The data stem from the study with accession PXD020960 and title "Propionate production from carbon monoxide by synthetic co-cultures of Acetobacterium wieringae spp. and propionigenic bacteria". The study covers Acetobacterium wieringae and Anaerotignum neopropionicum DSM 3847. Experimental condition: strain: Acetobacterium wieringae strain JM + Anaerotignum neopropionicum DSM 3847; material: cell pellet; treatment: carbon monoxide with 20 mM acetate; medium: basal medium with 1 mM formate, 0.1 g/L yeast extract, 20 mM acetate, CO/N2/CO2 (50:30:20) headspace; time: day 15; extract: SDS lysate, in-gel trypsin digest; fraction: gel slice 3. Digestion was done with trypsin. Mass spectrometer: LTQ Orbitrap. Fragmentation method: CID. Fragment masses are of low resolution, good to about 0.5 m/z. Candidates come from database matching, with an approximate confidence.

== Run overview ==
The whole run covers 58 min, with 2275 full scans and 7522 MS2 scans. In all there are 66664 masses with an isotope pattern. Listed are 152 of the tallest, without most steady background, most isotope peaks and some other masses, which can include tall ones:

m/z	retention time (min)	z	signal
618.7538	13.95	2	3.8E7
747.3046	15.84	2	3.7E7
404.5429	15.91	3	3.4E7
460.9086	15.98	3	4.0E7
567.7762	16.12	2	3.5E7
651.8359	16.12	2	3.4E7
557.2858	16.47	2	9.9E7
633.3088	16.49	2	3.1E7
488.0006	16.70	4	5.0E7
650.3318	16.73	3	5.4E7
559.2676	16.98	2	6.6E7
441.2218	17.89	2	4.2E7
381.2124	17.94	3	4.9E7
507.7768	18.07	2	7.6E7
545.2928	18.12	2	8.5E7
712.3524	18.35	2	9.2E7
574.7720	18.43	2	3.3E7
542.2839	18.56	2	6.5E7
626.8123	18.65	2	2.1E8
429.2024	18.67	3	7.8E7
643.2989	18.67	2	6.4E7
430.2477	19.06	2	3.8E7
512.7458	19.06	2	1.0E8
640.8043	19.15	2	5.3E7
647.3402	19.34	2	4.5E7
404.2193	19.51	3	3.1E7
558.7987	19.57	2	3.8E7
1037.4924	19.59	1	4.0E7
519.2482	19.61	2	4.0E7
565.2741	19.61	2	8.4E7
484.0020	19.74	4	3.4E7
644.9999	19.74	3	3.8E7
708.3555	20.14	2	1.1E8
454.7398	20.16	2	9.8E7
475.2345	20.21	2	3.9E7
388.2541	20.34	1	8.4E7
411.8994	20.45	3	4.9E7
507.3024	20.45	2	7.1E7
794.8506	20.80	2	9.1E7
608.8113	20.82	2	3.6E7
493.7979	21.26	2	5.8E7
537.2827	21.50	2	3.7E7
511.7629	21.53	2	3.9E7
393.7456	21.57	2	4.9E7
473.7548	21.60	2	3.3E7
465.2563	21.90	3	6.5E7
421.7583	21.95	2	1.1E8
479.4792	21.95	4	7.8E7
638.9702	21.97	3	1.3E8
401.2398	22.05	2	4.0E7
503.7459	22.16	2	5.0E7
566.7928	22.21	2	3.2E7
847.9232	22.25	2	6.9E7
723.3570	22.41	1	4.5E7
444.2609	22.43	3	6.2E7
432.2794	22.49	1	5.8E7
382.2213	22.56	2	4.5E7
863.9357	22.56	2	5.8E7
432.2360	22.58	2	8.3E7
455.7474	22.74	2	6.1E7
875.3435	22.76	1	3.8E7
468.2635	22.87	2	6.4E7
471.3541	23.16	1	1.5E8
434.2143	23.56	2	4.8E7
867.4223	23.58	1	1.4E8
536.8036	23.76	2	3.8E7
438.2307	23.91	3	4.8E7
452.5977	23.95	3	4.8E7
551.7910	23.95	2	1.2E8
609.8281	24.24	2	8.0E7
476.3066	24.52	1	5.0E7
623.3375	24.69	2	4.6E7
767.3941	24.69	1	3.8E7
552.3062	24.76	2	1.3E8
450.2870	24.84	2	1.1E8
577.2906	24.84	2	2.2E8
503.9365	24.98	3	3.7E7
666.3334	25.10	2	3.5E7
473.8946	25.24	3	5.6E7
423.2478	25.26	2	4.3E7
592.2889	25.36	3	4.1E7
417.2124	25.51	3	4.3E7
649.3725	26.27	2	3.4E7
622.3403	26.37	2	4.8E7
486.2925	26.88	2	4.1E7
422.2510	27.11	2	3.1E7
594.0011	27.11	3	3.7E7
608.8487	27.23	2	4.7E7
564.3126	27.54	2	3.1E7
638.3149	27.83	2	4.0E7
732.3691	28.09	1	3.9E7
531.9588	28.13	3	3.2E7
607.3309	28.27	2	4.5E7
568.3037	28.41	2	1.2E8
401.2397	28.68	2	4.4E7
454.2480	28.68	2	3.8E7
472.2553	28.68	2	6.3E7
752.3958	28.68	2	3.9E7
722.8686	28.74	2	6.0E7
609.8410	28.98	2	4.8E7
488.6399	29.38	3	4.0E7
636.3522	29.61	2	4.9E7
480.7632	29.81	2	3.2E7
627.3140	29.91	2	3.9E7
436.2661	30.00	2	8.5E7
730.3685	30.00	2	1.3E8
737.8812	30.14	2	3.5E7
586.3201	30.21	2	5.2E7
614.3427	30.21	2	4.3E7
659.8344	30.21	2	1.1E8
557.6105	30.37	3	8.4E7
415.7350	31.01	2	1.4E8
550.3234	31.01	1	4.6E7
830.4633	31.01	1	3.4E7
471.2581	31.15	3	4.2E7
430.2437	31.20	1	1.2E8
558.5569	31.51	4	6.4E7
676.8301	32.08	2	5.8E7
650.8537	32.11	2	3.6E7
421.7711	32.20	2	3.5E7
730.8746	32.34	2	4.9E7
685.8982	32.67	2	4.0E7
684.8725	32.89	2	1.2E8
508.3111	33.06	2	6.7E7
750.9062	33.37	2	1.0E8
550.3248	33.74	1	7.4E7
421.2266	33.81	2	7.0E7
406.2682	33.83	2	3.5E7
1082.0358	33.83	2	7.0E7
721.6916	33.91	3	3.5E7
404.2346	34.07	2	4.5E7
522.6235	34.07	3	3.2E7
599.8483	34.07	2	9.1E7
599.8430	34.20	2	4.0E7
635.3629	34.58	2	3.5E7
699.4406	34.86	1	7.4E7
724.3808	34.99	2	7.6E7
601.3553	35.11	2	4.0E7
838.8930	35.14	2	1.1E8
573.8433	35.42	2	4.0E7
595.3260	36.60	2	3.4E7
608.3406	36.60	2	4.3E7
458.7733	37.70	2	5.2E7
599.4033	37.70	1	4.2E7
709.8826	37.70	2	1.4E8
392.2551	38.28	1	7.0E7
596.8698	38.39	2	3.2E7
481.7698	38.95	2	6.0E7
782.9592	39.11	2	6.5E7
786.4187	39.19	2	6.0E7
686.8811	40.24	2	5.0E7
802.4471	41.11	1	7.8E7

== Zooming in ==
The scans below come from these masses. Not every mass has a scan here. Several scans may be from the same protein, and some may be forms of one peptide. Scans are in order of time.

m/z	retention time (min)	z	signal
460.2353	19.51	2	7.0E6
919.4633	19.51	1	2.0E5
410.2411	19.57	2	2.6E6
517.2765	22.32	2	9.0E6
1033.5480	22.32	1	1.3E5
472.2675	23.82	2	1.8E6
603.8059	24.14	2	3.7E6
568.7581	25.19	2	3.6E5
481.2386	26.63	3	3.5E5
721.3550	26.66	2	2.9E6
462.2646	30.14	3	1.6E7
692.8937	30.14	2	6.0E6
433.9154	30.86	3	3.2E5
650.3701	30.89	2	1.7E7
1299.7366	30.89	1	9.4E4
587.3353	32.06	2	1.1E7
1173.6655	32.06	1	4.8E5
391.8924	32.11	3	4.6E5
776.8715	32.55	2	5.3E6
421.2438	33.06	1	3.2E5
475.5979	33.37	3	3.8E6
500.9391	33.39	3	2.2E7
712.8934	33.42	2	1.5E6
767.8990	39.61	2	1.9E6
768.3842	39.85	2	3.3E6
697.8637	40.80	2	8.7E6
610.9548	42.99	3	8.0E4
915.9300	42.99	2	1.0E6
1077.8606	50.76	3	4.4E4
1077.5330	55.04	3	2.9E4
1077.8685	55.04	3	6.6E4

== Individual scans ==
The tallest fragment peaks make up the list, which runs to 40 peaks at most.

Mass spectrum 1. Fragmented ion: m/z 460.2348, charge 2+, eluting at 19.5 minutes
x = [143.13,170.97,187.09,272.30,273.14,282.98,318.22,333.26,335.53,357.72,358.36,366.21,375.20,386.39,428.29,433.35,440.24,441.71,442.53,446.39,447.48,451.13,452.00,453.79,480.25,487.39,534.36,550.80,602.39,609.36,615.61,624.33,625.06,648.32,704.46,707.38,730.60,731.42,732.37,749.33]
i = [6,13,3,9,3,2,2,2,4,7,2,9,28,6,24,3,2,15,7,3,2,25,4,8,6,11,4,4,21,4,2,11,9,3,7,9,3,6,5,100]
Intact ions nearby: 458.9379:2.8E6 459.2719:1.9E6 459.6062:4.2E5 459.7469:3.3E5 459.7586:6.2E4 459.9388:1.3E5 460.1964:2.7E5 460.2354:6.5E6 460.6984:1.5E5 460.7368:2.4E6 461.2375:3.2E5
Proposed peptides:
- AVFDTNPR (confidence 0.99)
Protein: Redox-sensing transcriptional repressor Rex (rex, A0A136WHQ9, Anaerotignum neopropionicum)
Ions assigned: 143.13 [a2], 170.97 [b2], 272.30 [y2], 318.22 [b3], 375.20 [y6++], 386.39 [y3], 433.35 [b4], 451.13 [p-H2O++], 487.39 [y4], 534.36 [b5], 602.39 [y5], 648.32 [b6], 731.42 [y6-H2O], 749.33 [y6]

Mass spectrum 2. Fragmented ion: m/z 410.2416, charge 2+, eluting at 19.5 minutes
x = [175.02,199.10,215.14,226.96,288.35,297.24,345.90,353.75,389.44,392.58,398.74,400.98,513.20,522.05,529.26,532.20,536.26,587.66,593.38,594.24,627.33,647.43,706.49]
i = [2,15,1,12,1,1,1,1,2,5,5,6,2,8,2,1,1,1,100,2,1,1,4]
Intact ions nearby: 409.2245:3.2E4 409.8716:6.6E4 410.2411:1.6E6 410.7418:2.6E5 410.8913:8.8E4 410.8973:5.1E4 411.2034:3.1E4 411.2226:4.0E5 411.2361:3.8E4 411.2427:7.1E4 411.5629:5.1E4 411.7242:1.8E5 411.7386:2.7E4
Proposed peptides:
- LIGM(ox)TIR (confidence 0.99)
Protein: Redox-sensing transcriptional repressor Rex (rex, A0A136WHQ9, Anaerotignum neopropionicum)
Ions assigned: 199.10 [a2], 226.96 [b2], 389.44 [y3], 593.38 [y5], 594.24 [y5 isotope], 706.49 [y6]

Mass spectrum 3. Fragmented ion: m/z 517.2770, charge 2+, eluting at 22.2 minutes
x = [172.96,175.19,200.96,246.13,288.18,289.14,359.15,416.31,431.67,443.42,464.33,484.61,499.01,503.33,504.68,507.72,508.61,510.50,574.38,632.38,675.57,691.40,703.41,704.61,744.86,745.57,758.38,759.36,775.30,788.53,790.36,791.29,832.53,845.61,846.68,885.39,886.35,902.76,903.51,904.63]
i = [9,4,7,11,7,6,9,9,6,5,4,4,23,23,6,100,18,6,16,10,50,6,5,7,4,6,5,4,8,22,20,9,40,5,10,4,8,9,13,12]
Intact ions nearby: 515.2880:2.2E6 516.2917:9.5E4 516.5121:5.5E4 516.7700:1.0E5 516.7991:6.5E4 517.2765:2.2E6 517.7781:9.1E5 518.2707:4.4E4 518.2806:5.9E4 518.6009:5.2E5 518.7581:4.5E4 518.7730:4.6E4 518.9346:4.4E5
Proposed peptides:
- MNITASQIR (confidence 0.99)
Protein: Redox-sensing transcriptional repressor Rex (rex, A0A136WHQ9, Anaerotignum neopropionicum)
Ions assigned: 175.19 [y1], 246.13 [b2], 288.18 [y2], 359.15 [b3], 416.31 [y3], 503.33 [y4], 574.38 [y5], 675.57 [y6], 788.53 [y7]

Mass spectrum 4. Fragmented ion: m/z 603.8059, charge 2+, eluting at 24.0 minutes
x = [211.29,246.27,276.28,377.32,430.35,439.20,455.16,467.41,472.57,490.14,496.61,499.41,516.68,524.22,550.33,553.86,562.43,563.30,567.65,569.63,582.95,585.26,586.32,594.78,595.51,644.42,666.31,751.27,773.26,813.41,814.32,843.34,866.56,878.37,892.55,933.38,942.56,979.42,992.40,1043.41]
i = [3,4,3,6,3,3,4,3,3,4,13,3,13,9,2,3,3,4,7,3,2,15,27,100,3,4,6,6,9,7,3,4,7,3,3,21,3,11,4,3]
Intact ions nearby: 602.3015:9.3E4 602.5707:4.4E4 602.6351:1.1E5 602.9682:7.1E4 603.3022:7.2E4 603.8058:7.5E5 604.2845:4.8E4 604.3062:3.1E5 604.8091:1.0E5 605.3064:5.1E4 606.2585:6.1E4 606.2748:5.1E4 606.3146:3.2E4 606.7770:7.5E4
Proposed peptides:
- SSVC(cam)EDVAIVK (confidence 0.95)
Protein: Pur operon repressor (purR, A0A5D0WL30, Acetobacterium wieringae)
Ions assigned: 430.35 [y4], 467.41 [y8++], 516.68 [y9++], 563.30 [b5], 594.78 [p-H2O++], 644.42 [y6], 773.26 [y7], 933.38 [y8]

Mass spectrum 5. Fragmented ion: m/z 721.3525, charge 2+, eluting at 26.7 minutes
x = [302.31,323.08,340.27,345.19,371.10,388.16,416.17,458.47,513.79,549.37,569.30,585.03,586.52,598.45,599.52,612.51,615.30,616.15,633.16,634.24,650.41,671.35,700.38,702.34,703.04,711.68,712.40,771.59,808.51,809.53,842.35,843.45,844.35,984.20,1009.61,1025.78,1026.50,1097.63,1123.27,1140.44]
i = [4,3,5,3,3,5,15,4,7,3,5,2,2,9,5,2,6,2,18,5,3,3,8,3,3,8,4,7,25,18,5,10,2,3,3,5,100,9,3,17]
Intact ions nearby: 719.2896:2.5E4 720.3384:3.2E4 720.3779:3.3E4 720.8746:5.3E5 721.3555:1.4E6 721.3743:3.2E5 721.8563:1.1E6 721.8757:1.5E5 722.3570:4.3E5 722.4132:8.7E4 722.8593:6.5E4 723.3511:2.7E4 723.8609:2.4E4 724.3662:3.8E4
Proposed peptides:
- AAMAAPSAANQRPW (confidence 0.99)
Protein: Albonoursin synthase (albA_1, A0A1F2PIL0, Acetobacterium wieringae)
Ions assigned: 302.31 [y2], 345.19 [b4], 388.16 [a5], 416.17 [b5], 458.47 [y3], 513.79 [y9++], 549.37 [y10++], 569.30 [y4-NH3], 585.03 [y11++], 586.52 [y4], 650.41 [y12++], 671.35 [b8], 700.38 [y5], 712.40 [p-H2O++], 771.59 [y6], 842.35 [y7], 1009.61 [y9-NH3], 1026.50 [y9], 1097.63 [y10], 1140.44 [b12]

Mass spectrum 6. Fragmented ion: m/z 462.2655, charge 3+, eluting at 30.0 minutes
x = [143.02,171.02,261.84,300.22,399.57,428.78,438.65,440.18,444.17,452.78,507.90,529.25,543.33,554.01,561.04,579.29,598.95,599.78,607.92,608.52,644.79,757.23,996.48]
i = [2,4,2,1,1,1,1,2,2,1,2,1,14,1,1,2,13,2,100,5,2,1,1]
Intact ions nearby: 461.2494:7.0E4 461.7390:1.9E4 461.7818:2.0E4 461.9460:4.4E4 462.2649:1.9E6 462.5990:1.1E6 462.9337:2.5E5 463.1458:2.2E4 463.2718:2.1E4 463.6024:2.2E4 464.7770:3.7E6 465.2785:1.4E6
Proposed peptides:
- AVEAEKIDQILR (confidence 0.99)
Protein: Albonoursin synthase (albA_1, A0A1F2PIL0, Acetobacterium wieringae)
Ions assigned: 143.02 [a2], 171.02 [b2], 507.90 [y8++], 543.33 [y9++], 598.95 [y10-H2O++], 607.92 [y10++]

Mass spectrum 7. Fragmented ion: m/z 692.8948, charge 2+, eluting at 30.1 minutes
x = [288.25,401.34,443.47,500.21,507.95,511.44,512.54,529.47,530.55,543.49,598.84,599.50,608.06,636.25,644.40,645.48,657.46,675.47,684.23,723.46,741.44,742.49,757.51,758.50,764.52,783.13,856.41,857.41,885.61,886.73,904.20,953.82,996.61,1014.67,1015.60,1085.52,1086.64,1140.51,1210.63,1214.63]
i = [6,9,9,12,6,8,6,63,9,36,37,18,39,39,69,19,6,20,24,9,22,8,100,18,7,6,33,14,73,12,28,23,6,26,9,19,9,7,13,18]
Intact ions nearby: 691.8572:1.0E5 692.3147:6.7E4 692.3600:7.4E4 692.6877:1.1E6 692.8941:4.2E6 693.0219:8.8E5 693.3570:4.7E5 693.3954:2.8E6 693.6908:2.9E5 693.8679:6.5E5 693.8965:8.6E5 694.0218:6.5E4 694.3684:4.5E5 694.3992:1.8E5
The same neutral mass as scan 6, in a different charge state and at about the same time. Shared peaks include scan 6's y8++, y9++ and y10++.
Proposed peptides:
- AVEAEKIDQILR (confidence 0.99)
Protein: Albonoursin synthase (albA_1, A0A1F2PIL0, Acetobacterium wieringae)
Ions assigned: 288.25 [y2], 401.34 [y3], 443.47 [y7++], 500.21 [b5], 507.95 [y8++], 511.44 [y4-H2O], 529.47 [y4], 530.55 [y4 isotope], 543.49 [y9++], 608.06 [y10++], 644.40 [y5], 645.48 [y5 isotope], 657.46 [y11++], 684.23 [p-H2O++], 723.46 [b7-H2O], 741.44 [b7], 742.49 [b7 isotope], 757.51 [y6], 758.50 [y6 isotope], 856.41 [b8], 857.41 [b8 isotope], 885.61 [y7], 886.73 [y7 isotope], 996.61 [y8-H2O], 1014.67 [y8], 1015.60 [y8 isotope], 1085.52 [y9], 1086.64 [y9 isotope], 1210.63 [b11], 1214.63 [y10]

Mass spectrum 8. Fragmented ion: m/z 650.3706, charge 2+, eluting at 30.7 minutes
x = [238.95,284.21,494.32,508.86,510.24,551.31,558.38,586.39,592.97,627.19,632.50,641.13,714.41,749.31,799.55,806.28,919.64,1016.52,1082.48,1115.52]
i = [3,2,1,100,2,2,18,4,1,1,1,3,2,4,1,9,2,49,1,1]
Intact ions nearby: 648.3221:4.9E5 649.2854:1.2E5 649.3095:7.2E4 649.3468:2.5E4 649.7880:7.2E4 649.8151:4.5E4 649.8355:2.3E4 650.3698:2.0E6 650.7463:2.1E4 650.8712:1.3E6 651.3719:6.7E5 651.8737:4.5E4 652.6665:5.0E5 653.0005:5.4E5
Proposed peptides:
- AIVPIGYPAAEAK (confidence 0.99)
Protein: Albonoursin synthase (albA_1, A0A1F2PIL0, Acetobacterium wieringae)
Ions assigned: 284.21 [b3], 494.32 [b5], 508.86 [y10++], 551.31 [b6], 558.38 [y11++], 586.39 [y6], 714.41 [b7], 749.31 [y7], 806.28 [y8], 1016.52 [y10], 1082.48 [b11]

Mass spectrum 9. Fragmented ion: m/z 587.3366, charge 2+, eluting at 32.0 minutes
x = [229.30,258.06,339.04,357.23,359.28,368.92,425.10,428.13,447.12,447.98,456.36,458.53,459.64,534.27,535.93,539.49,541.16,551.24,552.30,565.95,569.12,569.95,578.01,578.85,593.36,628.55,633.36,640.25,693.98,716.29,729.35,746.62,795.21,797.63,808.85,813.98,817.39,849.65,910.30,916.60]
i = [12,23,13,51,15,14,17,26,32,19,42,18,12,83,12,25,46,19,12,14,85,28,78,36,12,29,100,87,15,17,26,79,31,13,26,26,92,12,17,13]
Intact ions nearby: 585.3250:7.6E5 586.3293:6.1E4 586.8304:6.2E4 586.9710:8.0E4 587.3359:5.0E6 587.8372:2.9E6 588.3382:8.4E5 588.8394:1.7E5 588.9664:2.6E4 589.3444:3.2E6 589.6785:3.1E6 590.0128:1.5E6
Proposed peptides:
- DAAVAIVPVYR (confidence 0.99)
Protein: Albonoursin synthase (albA_1, A0A1F2PIL0, Acetobacterium wieringae)
Ions assigned: 258.06 [b3], 339.04 [b4-H2O], 357.23 [b4], 428.13 [b5], 534.27 [y4], 541.16 [b6], 578.01 [p-H2O++], 633.36 [y5], 640.25 [b7], 729.35 [y6-NH3], 746.62 [y6], 817.39 [y7], 916.60 [y8]

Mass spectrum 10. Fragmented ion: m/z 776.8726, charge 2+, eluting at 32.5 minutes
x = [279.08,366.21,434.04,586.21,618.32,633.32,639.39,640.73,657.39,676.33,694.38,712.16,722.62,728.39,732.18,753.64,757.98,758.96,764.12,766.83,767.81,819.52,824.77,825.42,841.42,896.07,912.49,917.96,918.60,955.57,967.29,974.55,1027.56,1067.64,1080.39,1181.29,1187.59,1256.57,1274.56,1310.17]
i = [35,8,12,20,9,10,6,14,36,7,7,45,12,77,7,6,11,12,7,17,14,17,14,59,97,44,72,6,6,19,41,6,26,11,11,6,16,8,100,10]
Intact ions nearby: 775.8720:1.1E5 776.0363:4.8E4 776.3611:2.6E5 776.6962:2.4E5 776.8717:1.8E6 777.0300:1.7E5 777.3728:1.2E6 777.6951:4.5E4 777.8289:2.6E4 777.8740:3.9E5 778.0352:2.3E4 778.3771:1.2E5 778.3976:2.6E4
Proposed peptides:
- NKETLAALADC(cam)SPY (confidence 0.99)
Protein: Albonoursin synthase (albA_1, A0A1F2PIL0, Acetobacterium wieringae)
Ions assigned: 279.08 [y2], 366.21 [y3], 586.21 [b5], 639.39 [b6-H2O], 657.39 [b6], 694.38 [y6-H2O], 712.16 [y6], 728.39 [b7], 825.42 [y7], 841.42 [b8], 896.07 [y8], 912.49 [b9], 967.29 [y9], 1027.56 [b10], 1080.39 [y10], 1181.29 [y11], 1187.59 [b11], 1256.57 [b12-H2O], 1274.56 [b12]

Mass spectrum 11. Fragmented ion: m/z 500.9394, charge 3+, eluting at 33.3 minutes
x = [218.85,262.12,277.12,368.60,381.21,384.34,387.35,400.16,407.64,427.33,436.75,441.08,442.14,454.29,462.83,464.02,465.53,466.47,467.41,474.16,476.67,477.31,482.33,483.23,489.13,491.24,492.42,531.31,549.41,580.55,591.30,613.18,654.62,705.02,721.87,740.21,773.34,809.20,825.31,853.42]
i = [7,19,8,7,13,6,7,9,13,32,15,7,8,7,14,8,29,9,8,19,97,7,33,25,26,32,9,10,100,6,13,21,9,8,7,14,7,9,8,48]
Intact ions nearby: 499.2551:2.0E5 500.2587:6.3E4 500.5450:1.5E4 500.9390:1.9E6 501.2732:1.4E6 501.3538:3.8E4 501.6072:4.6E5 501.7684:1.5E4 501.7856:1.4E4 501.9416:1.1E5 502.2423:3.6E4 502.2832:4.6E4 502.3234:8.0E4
Proposed peptides: no peptide assigned

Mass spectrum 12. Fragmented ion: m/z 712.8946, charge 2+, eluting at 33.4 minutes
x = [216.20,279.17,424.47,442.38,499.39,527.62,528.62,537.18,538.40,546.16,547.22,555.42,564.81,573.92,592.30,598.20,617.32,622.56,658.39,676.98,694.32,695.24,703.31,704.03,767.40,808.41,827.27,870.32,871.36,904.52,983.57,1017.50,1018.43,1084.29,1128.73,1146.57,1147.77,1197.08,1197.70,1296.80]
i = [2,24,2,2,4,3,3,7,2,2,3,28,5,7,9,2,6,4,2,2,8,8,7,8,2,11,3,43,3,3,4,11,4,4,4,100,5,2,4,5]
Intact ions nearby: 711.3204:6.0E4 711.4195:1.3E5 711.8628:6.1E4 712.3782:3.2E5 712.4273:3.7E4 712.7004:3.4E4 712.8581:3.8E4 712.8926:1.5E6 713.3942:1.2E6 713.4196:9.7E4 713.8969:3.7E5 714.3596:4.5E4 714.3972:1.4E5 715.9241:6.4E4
Proposed peptides:
- KVLTIPDHLEPY (confidence 0.99)
Protein: Albonoursin synthase (albA_1, A0A1F2PIL0, Acetobacterium wieringae)
Ions assigned: 279.17 [y2], 424.47 [b4-H2O], 442.38 [b4], 555.42 [b5], 658.39 [y5], 704.03 [p-H2O++], 767.40 [b7], 870.32 [y7], 871.36 [y7 isotope], 904.52 [b8], 983.57 [y8], 1017.50 [b9], 1018.43 [b9 isotope], 1128.73 [b10-H2O], 1146.57 [b10], 1197.70 [y10], 1296.80 [y11]

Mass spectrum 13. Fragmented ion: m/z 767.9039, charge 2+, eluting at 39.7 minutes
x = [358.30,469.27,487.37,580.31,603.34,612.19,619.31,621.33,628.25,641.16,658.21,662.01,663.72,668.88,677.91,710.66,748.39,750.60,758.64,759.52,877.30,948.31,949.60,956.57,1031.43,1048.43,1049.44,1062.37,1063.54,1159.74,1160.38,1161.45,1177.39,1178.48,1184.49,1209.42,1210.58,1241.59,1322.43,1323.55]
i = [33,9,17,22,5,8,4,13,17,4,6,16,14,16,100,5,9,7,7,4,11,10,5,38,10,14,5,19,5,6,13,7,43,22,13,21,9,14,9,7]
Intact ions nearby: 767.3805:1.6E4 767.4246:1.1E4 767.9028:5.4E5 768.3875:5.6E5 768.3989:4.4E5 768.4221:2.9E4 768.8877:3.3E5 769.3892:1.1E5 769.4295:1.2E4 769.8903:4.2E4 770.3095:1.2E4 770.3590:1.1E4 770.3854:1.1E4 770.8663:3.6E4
Proposed peptides:
- LVIFNAENFEPNK (confidence 0.99)
Protein: Endo-1,4-beta-xylanase A (xynA1_7, A0A136WCH3, Anaerotignum neopropionicum)
Ions assigned: 358.30 [y3], 469.27 [y4-H2O], 487.37 [y4], 641.16 [b6-NH3], 658.21 [b6], 662.01 [y11++], 748.39 [y6], 877.30 [y7], 948.31 [y8], 1031.43 [b9-NH3], 1048.43 [b9], 1049.44 [b9 isotope], 1062.37 [y9], 1063.54 [y9 isotope], 1160.38 [b10-NH3], 1161.45 [b10-NH3 isotope], 1177.39 [b10], 1178.48 [b10 isotope], 1209.42 [y10], 1210.58 [y10 isotope], 1322.43 [y11], 1323.55 [y11 isotope]

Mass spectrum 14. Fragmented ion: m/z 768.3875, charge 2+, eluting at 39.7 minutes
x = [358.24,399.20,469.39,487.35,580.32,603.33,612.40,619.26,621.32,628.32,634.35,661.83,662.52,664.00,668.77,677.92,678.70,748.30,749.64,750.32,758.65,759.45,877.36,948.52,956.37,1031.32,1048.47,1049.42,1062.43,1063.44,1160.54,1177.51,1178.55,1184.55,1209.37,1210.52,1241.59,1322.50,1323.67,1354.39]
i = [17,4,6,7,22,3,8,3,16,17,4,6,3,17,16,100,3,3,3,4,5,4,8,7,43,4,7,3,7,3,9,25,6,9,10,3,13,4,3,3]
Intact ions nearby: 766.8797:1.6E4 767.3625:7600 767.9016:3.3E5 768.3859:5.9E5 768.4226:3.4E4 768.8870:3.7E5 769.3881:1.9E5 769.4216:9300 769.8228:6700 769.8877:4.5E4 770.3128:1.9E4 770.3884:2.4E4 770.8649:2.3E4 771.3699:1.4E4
Proposed peptides:
- LVIFNAENFEPNK with an M+1 precursor (confidence 0.40)
- LVIFN(deam)AENFEPNK (confidence 0.35)
- something else (confidence 0.25)
Protein: Endo-1,4-beta-xylanase A (xynA1_7, A0A136WCH3, Anaerotignum neopropionicum), if the peptide is right
Ions assigned (best match): 358.24 [y3], 487.35 [y4], 634.35 [y5], 661.83 [y11++], 748.30 [y6], 877.36 [y7], 948.52 [y8], 1048.47 [b9], 1049.42 [b9 isotope], 1062.43 [y9], 1063.44 [y9 isotope], 1160.54 [b10-NH3], 1177.51 [b10], 1178.55 [b10 isotope], 1209.37 [y10], 1210.52 [y10 isotope], 1322.50 [y11], 1323.67 [y11 isotope]

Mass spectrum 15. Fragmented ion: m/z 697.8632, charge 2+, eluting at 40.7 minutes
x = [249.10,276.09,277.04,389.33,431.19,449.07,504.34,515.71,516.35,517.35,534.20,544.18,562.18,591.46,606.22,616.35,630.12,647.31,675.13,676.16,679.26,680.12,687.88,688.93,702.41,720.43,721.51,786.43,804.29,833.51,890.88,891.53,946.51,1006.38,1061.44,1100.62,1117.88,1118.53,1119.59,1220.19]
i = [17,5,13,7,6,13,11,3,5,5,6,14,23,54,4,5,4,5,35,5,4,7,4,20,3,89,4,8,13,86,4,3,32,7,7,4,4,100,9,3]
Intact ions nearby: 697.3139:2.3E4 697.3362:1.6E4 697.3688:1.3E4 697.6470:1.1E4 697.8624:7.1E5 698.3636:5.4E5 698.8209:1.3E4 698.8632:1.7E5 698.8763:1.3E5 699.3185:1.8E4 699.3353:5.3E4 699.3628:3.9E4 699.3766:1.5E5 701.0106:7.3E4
Proposed peptides:
- YLGDLLESDITR (confidence 0.99)
Protein: Redox-sensing transcriptional repressor Rex (rex, A0A136WHQ9, Anaerotignum neopropionicum)
Ions assigned: 249.10 [a2], 276.09 [y2], 277.04 [b2], 389.33 [y3], 431.19 [b4-H2O], 449.07 [b4], 504.34 [y4], 534.20 [a5], 544.18 [b5-H2O], 562.18 [b5], 591.46 [y5], 616.35 [y11++], 647.31 [a6], 675.13 [b6], 676.16 [b6 isotope], 688.93 [p-H2O++], 702.41 [y6-H2O], 720.43 [y6], 721.51 [y6 isotope], 786.43 [b7-H2O], 804.29 [b7], 833.51 [y7], 891.53 [b8], 946.51 [y8], 1006.38 [b9], 1061.44 [y9], 1100.62 [y10-H2O], 1118.53 [y10]

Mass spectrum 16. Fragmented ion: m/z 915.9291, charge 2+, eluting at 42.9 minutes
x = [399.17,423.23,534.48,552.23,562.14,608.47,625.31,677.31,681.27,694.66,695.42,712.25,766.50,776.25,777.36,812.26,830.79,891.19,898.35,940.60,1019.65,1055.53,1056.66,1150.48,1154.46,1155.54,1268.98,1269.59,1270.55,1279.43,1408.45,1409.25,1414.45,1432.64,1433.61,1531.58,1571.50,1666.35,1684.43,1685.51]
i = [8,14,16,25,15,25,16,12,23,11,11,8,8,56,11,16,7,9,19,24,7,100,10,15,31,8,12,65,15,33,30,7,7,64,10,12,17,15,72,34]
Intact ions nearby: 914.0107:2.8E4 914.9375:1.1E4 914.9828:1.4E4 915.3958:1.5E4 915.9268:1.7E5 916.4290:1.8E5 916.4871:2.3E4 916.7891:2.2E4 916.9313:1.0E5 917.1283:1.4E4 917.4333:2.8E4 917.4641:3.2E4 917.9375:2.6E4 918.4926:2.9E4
Proposed peptides:
- GIEVYDVDQMEEYIK (confidence 0.99)
Protein: Redox-sensing transcriptional repressor Rex (rex, A0A136WHQ9, Anaerotignum neopropionicum)
Ions assigned: 399.17 [b4], 423.23 [y3], 552.23 [y4], 562.14 [b5], 677.31 [b6], 681.27 [y5], 766.50 [y12++], 776.25 [b7], 777.36 [b7 isotope], 812.26 [y6], 830.79 [y13++], 891.19 [b8], 940.60 [y7], 1019.65 [b9], 1055.53 [y8], 1056.66 [y8 isotope], 1150.48 [b10], 1154.46 [y9], 1155.54 [y9 isotope], 1269.59 [y10], 1270.55 [y10 isotope], 1279.43 [b11], 1408.45 [b12], 1409.25 [b12 isotope], 1414.45 [y11-H2O], 1432.64 [y11], 1433.61 [y11 isotope], 1531.58 [y12], 1571.50 [b13], 1684.43 [b14], 1685.51 [b14 isotope]

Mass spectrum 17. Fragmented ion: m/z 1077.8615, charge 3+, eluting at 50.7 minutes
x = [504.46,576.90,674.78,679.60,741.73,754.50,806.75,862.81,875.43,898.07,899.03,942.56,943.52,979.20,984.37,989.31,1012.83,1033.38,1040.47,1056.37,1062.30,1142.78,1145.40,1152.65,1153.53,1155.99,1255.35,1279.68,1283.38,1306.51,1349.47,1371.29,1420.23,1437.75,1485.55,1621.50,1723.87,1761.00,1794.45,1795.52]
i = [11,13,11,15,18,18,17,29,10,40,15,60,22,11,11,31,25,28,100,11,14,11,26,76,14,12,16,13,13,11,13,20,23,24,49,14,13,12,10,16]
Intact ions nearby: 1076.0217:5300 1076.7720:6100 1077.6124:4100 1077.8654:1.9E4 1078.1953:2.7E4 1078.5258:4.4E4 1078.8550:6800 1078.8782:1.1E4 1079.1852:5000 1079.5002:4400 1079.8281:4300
Proposed peptides:
- INEM(ox)YSEENELNQLAN(deam)GLPIKPIIDLED (confidence 0.85)
- something else (confidence 0.15)
Protein: Redox-sensing transcriptional repressor Rex (rex, A0A136WHQ9, Anaerotignum neopropionicum)
Ions assigned: 504.46 [b4], 576.90 [y10++], 754.50 [b6], 862.81 [b14++], 875.43 [y16++], 898.07 [b15++], 942.56 [y8], 943.52 [y8 isotope], 984.37 [b17++ or a8], 989.31 [y18++], 1040.47 [b18++], 1145.40 [b20++], 1152.65 [y10], 1153.53 [y10 isotope], 1255.35 [b10], 1283.38 [y23++], 1371.29 [b24++], 1437.75 [y13], 1485.55 [b26++], 1723.87 [b14]

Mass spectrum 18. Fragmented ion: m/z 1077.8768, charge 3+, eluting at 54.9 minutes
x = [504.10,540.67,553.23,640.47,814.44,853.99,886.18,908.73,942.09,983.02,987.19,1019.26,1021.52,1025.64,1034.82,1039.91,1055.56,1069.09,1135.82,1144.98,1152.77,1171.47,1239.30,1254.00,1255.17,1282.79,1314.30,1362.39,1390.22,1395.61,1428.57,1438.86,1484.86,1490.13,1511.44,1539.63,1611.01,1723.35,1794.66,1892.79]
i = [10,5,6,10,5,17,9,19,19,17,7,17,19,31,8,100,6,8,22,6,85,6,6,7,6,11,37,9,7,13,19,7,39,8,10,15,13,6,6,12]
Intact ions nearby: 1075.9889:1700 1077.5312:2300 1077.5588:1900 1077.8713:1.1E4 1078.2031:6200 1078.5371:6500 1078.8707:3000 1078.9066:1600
Proposed peptides:
- INEM(ox)YSEENELNQLANGLPIKPIIDLED with an M+1 precursor (confidence 0.90)
Protein: Redox-sensing transcriptional repressor Rex (rex, A0A136WHQ9, Anaerotignum neopropionicum)
Ions assigned: 504.10 [b4], 814.44 [y7], 1039.91 [b18++], 1055.56 [y9], 1135.82 [y10-NH3 or b20-H2O++], 1144.98 [b20++], 1152.77 [y10], 1239.30 [y22++], 1282.79 [y23++], 1314.30 [b23++], 1428.57 [b25++ or y25-H2O++], 1484.86 [b26++], 1794.66 [b15]

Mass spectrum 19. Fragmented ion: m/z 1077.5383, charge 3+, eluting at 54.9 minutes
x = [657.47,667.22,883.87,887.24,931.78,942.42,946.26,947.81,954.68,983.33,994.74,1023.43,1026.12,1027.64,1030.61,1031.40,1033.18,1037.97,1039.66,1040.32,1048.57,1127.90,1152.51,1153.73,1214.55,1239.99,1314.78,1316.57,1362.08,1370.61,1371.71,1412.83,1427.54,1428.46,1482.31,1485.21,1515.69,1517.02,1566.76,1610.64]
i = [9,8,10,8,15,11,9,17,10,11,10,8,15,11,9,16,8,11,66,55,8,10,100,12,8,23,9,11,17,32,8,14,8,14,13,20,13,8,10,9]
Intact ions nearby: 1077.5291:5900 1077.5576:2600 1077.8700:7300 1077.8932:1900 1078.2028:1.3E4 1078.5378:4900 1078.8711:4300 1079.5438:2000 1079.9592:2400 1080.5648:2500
Compared with scan 17, this peptide measures about 0.97 Da lighter. The peaks in common include that scan's b26++, y8 and y10.
Proposed peptides:
- INEM(ox)YSEENELNQLANGLPIKPIIDLED (confidence 0.90)
Protein: Redox-sensing transcriptional repressor Rex (rex, A0A136WHQ9, Anaerotignum neopropionicum)
Ions assigned: 667.22 [b5], 931.78 [y17++], 942.42 [y8], 954.68 [b16++], 983.33 [b17++], 1039.66 [b18++], 1152.51 [y10], 1362.08 [b24-NH3++ or b24-H2O++], 1370.61 [b24++], 1428.46 [b25++ or y25-H2O++], 1482.31 [b12], 1485.21 [b26++], 1610.64 [b13]

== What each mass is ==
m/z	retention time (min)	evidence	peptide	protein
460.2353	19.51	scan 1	AVFDTNPR	rex
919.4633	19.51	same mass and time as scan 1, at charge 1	AVFDTNPR	rex
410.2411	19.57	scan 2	LIGM(ox)TIR	rex
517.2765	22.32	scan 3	MNITASQIR	rex
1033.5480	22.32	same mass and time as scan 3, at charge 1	MNITASQIR	rex
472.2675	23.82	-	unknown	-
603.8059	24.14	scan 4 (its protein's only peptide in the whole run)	SSVC(cam)EDVAIVK	purR (rests on one peptide)
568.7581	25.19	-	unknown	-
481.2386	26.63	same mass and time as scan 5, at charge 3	AAMAAPSAANQRPW	Albonoursin synthase (A0A1F2PIL0)
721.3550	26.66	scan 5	AAMAAPSAANQRPW	Albonoursin synthase (A0A1F2PIL0)
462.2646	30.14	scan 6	AVEAEKIDQILR	Albonoursin synthase (A0A1F2PIL0)
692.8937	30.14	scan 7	AVEAEKIDQILR	Albonoursin synthase (A0A1F2PIL0)
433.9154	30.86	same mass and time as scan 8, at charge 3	AIVPIGYPAAEAK	Albonoursin synthase (A0A1F2PIL0)
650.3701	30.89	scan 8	AIVPIGYPAAEAK	Albonoursin synthase (A0A1F2PIL0)
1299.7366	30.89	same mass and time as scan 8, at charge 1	AIVPIGYPAAEAK	Albonoursin synthase (A0A1F2PIL0)
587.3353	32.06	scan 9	DAAVAIVPVYR	Albonoursin synthase (A0A1F2PIL0)
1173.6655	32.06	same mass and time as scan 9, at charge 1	DAAVAIVPVYR	Albonoursin synthase (A0A1F2PIL0)
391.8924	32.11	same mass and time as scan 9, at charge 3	DAAVAIVPVYR	Albonoursin synthase (A0A1F2PIL0)
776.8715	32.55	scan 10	NKETLAALADC(cam)SPY	Albonoursin synthase (A0A1F2PIL0)
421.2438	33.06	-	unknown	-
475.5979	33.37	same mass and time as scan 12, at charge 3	KVLTIPDHLEPY	Albonoursin synthase (A0A1F2PIL0)
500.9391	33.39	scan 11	unknown	-
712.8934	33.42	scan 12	KVLTIPDHLEPY	Albonoursin synthase (A0A1F2PIL0)
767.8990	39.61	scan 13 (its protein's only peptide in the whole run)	LVIFNAENFEPNK	Endo-1,4-beta-xylanase A (A0A136WCH3) (rests on one peptide)
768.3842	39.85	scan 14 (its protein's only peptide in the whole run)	LVIFNAENFEPNK with an M+1 precursor (only a guess)	Endo-1,4-beta-xylanase A (A0A136WCH3), if the peptide is right (rests on one peptide)
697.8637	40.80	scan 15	YLGDLLESDITR	rex
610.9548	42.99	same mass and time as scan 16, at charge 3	GIEVYDVDQMEEYIK	rex
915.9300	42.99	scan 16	GIEVYDVDQMEEYIK	rex
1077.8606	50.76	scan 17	INEM(ox)YSEENELNQLAN(deam)GLPIKPIIDLED	rex
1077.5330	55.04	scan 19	INEM(ox)YSEENELNQLANGLPIKPIIDLED	rex
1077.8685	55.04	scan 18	INEM(ox)YSEENELNQLANGLPIKPIIDLED with an M+1 precursor	rex

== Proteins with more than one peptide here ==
- Scans 1, 2, 3, 15, 16, 17, 18 and 19: 6 peptides of Redox-sensing transcriptional repressor Rex (rex, A0A136WHQ9, Anaerotignum neopropionicum). These scans cover residues 21-32, 42-50, 114-143 and 206-233 of its 233 residues.
- Scans 5, 6, 7, 8, 9, 10 and 12: 6 peptides of Albonoursin synthase (albA_1, A0A1F2PIL0, Acetobacterium wieringae). These scans cover residues 17-42, 49-62, 68-78 and 126-150 of its 163 residues.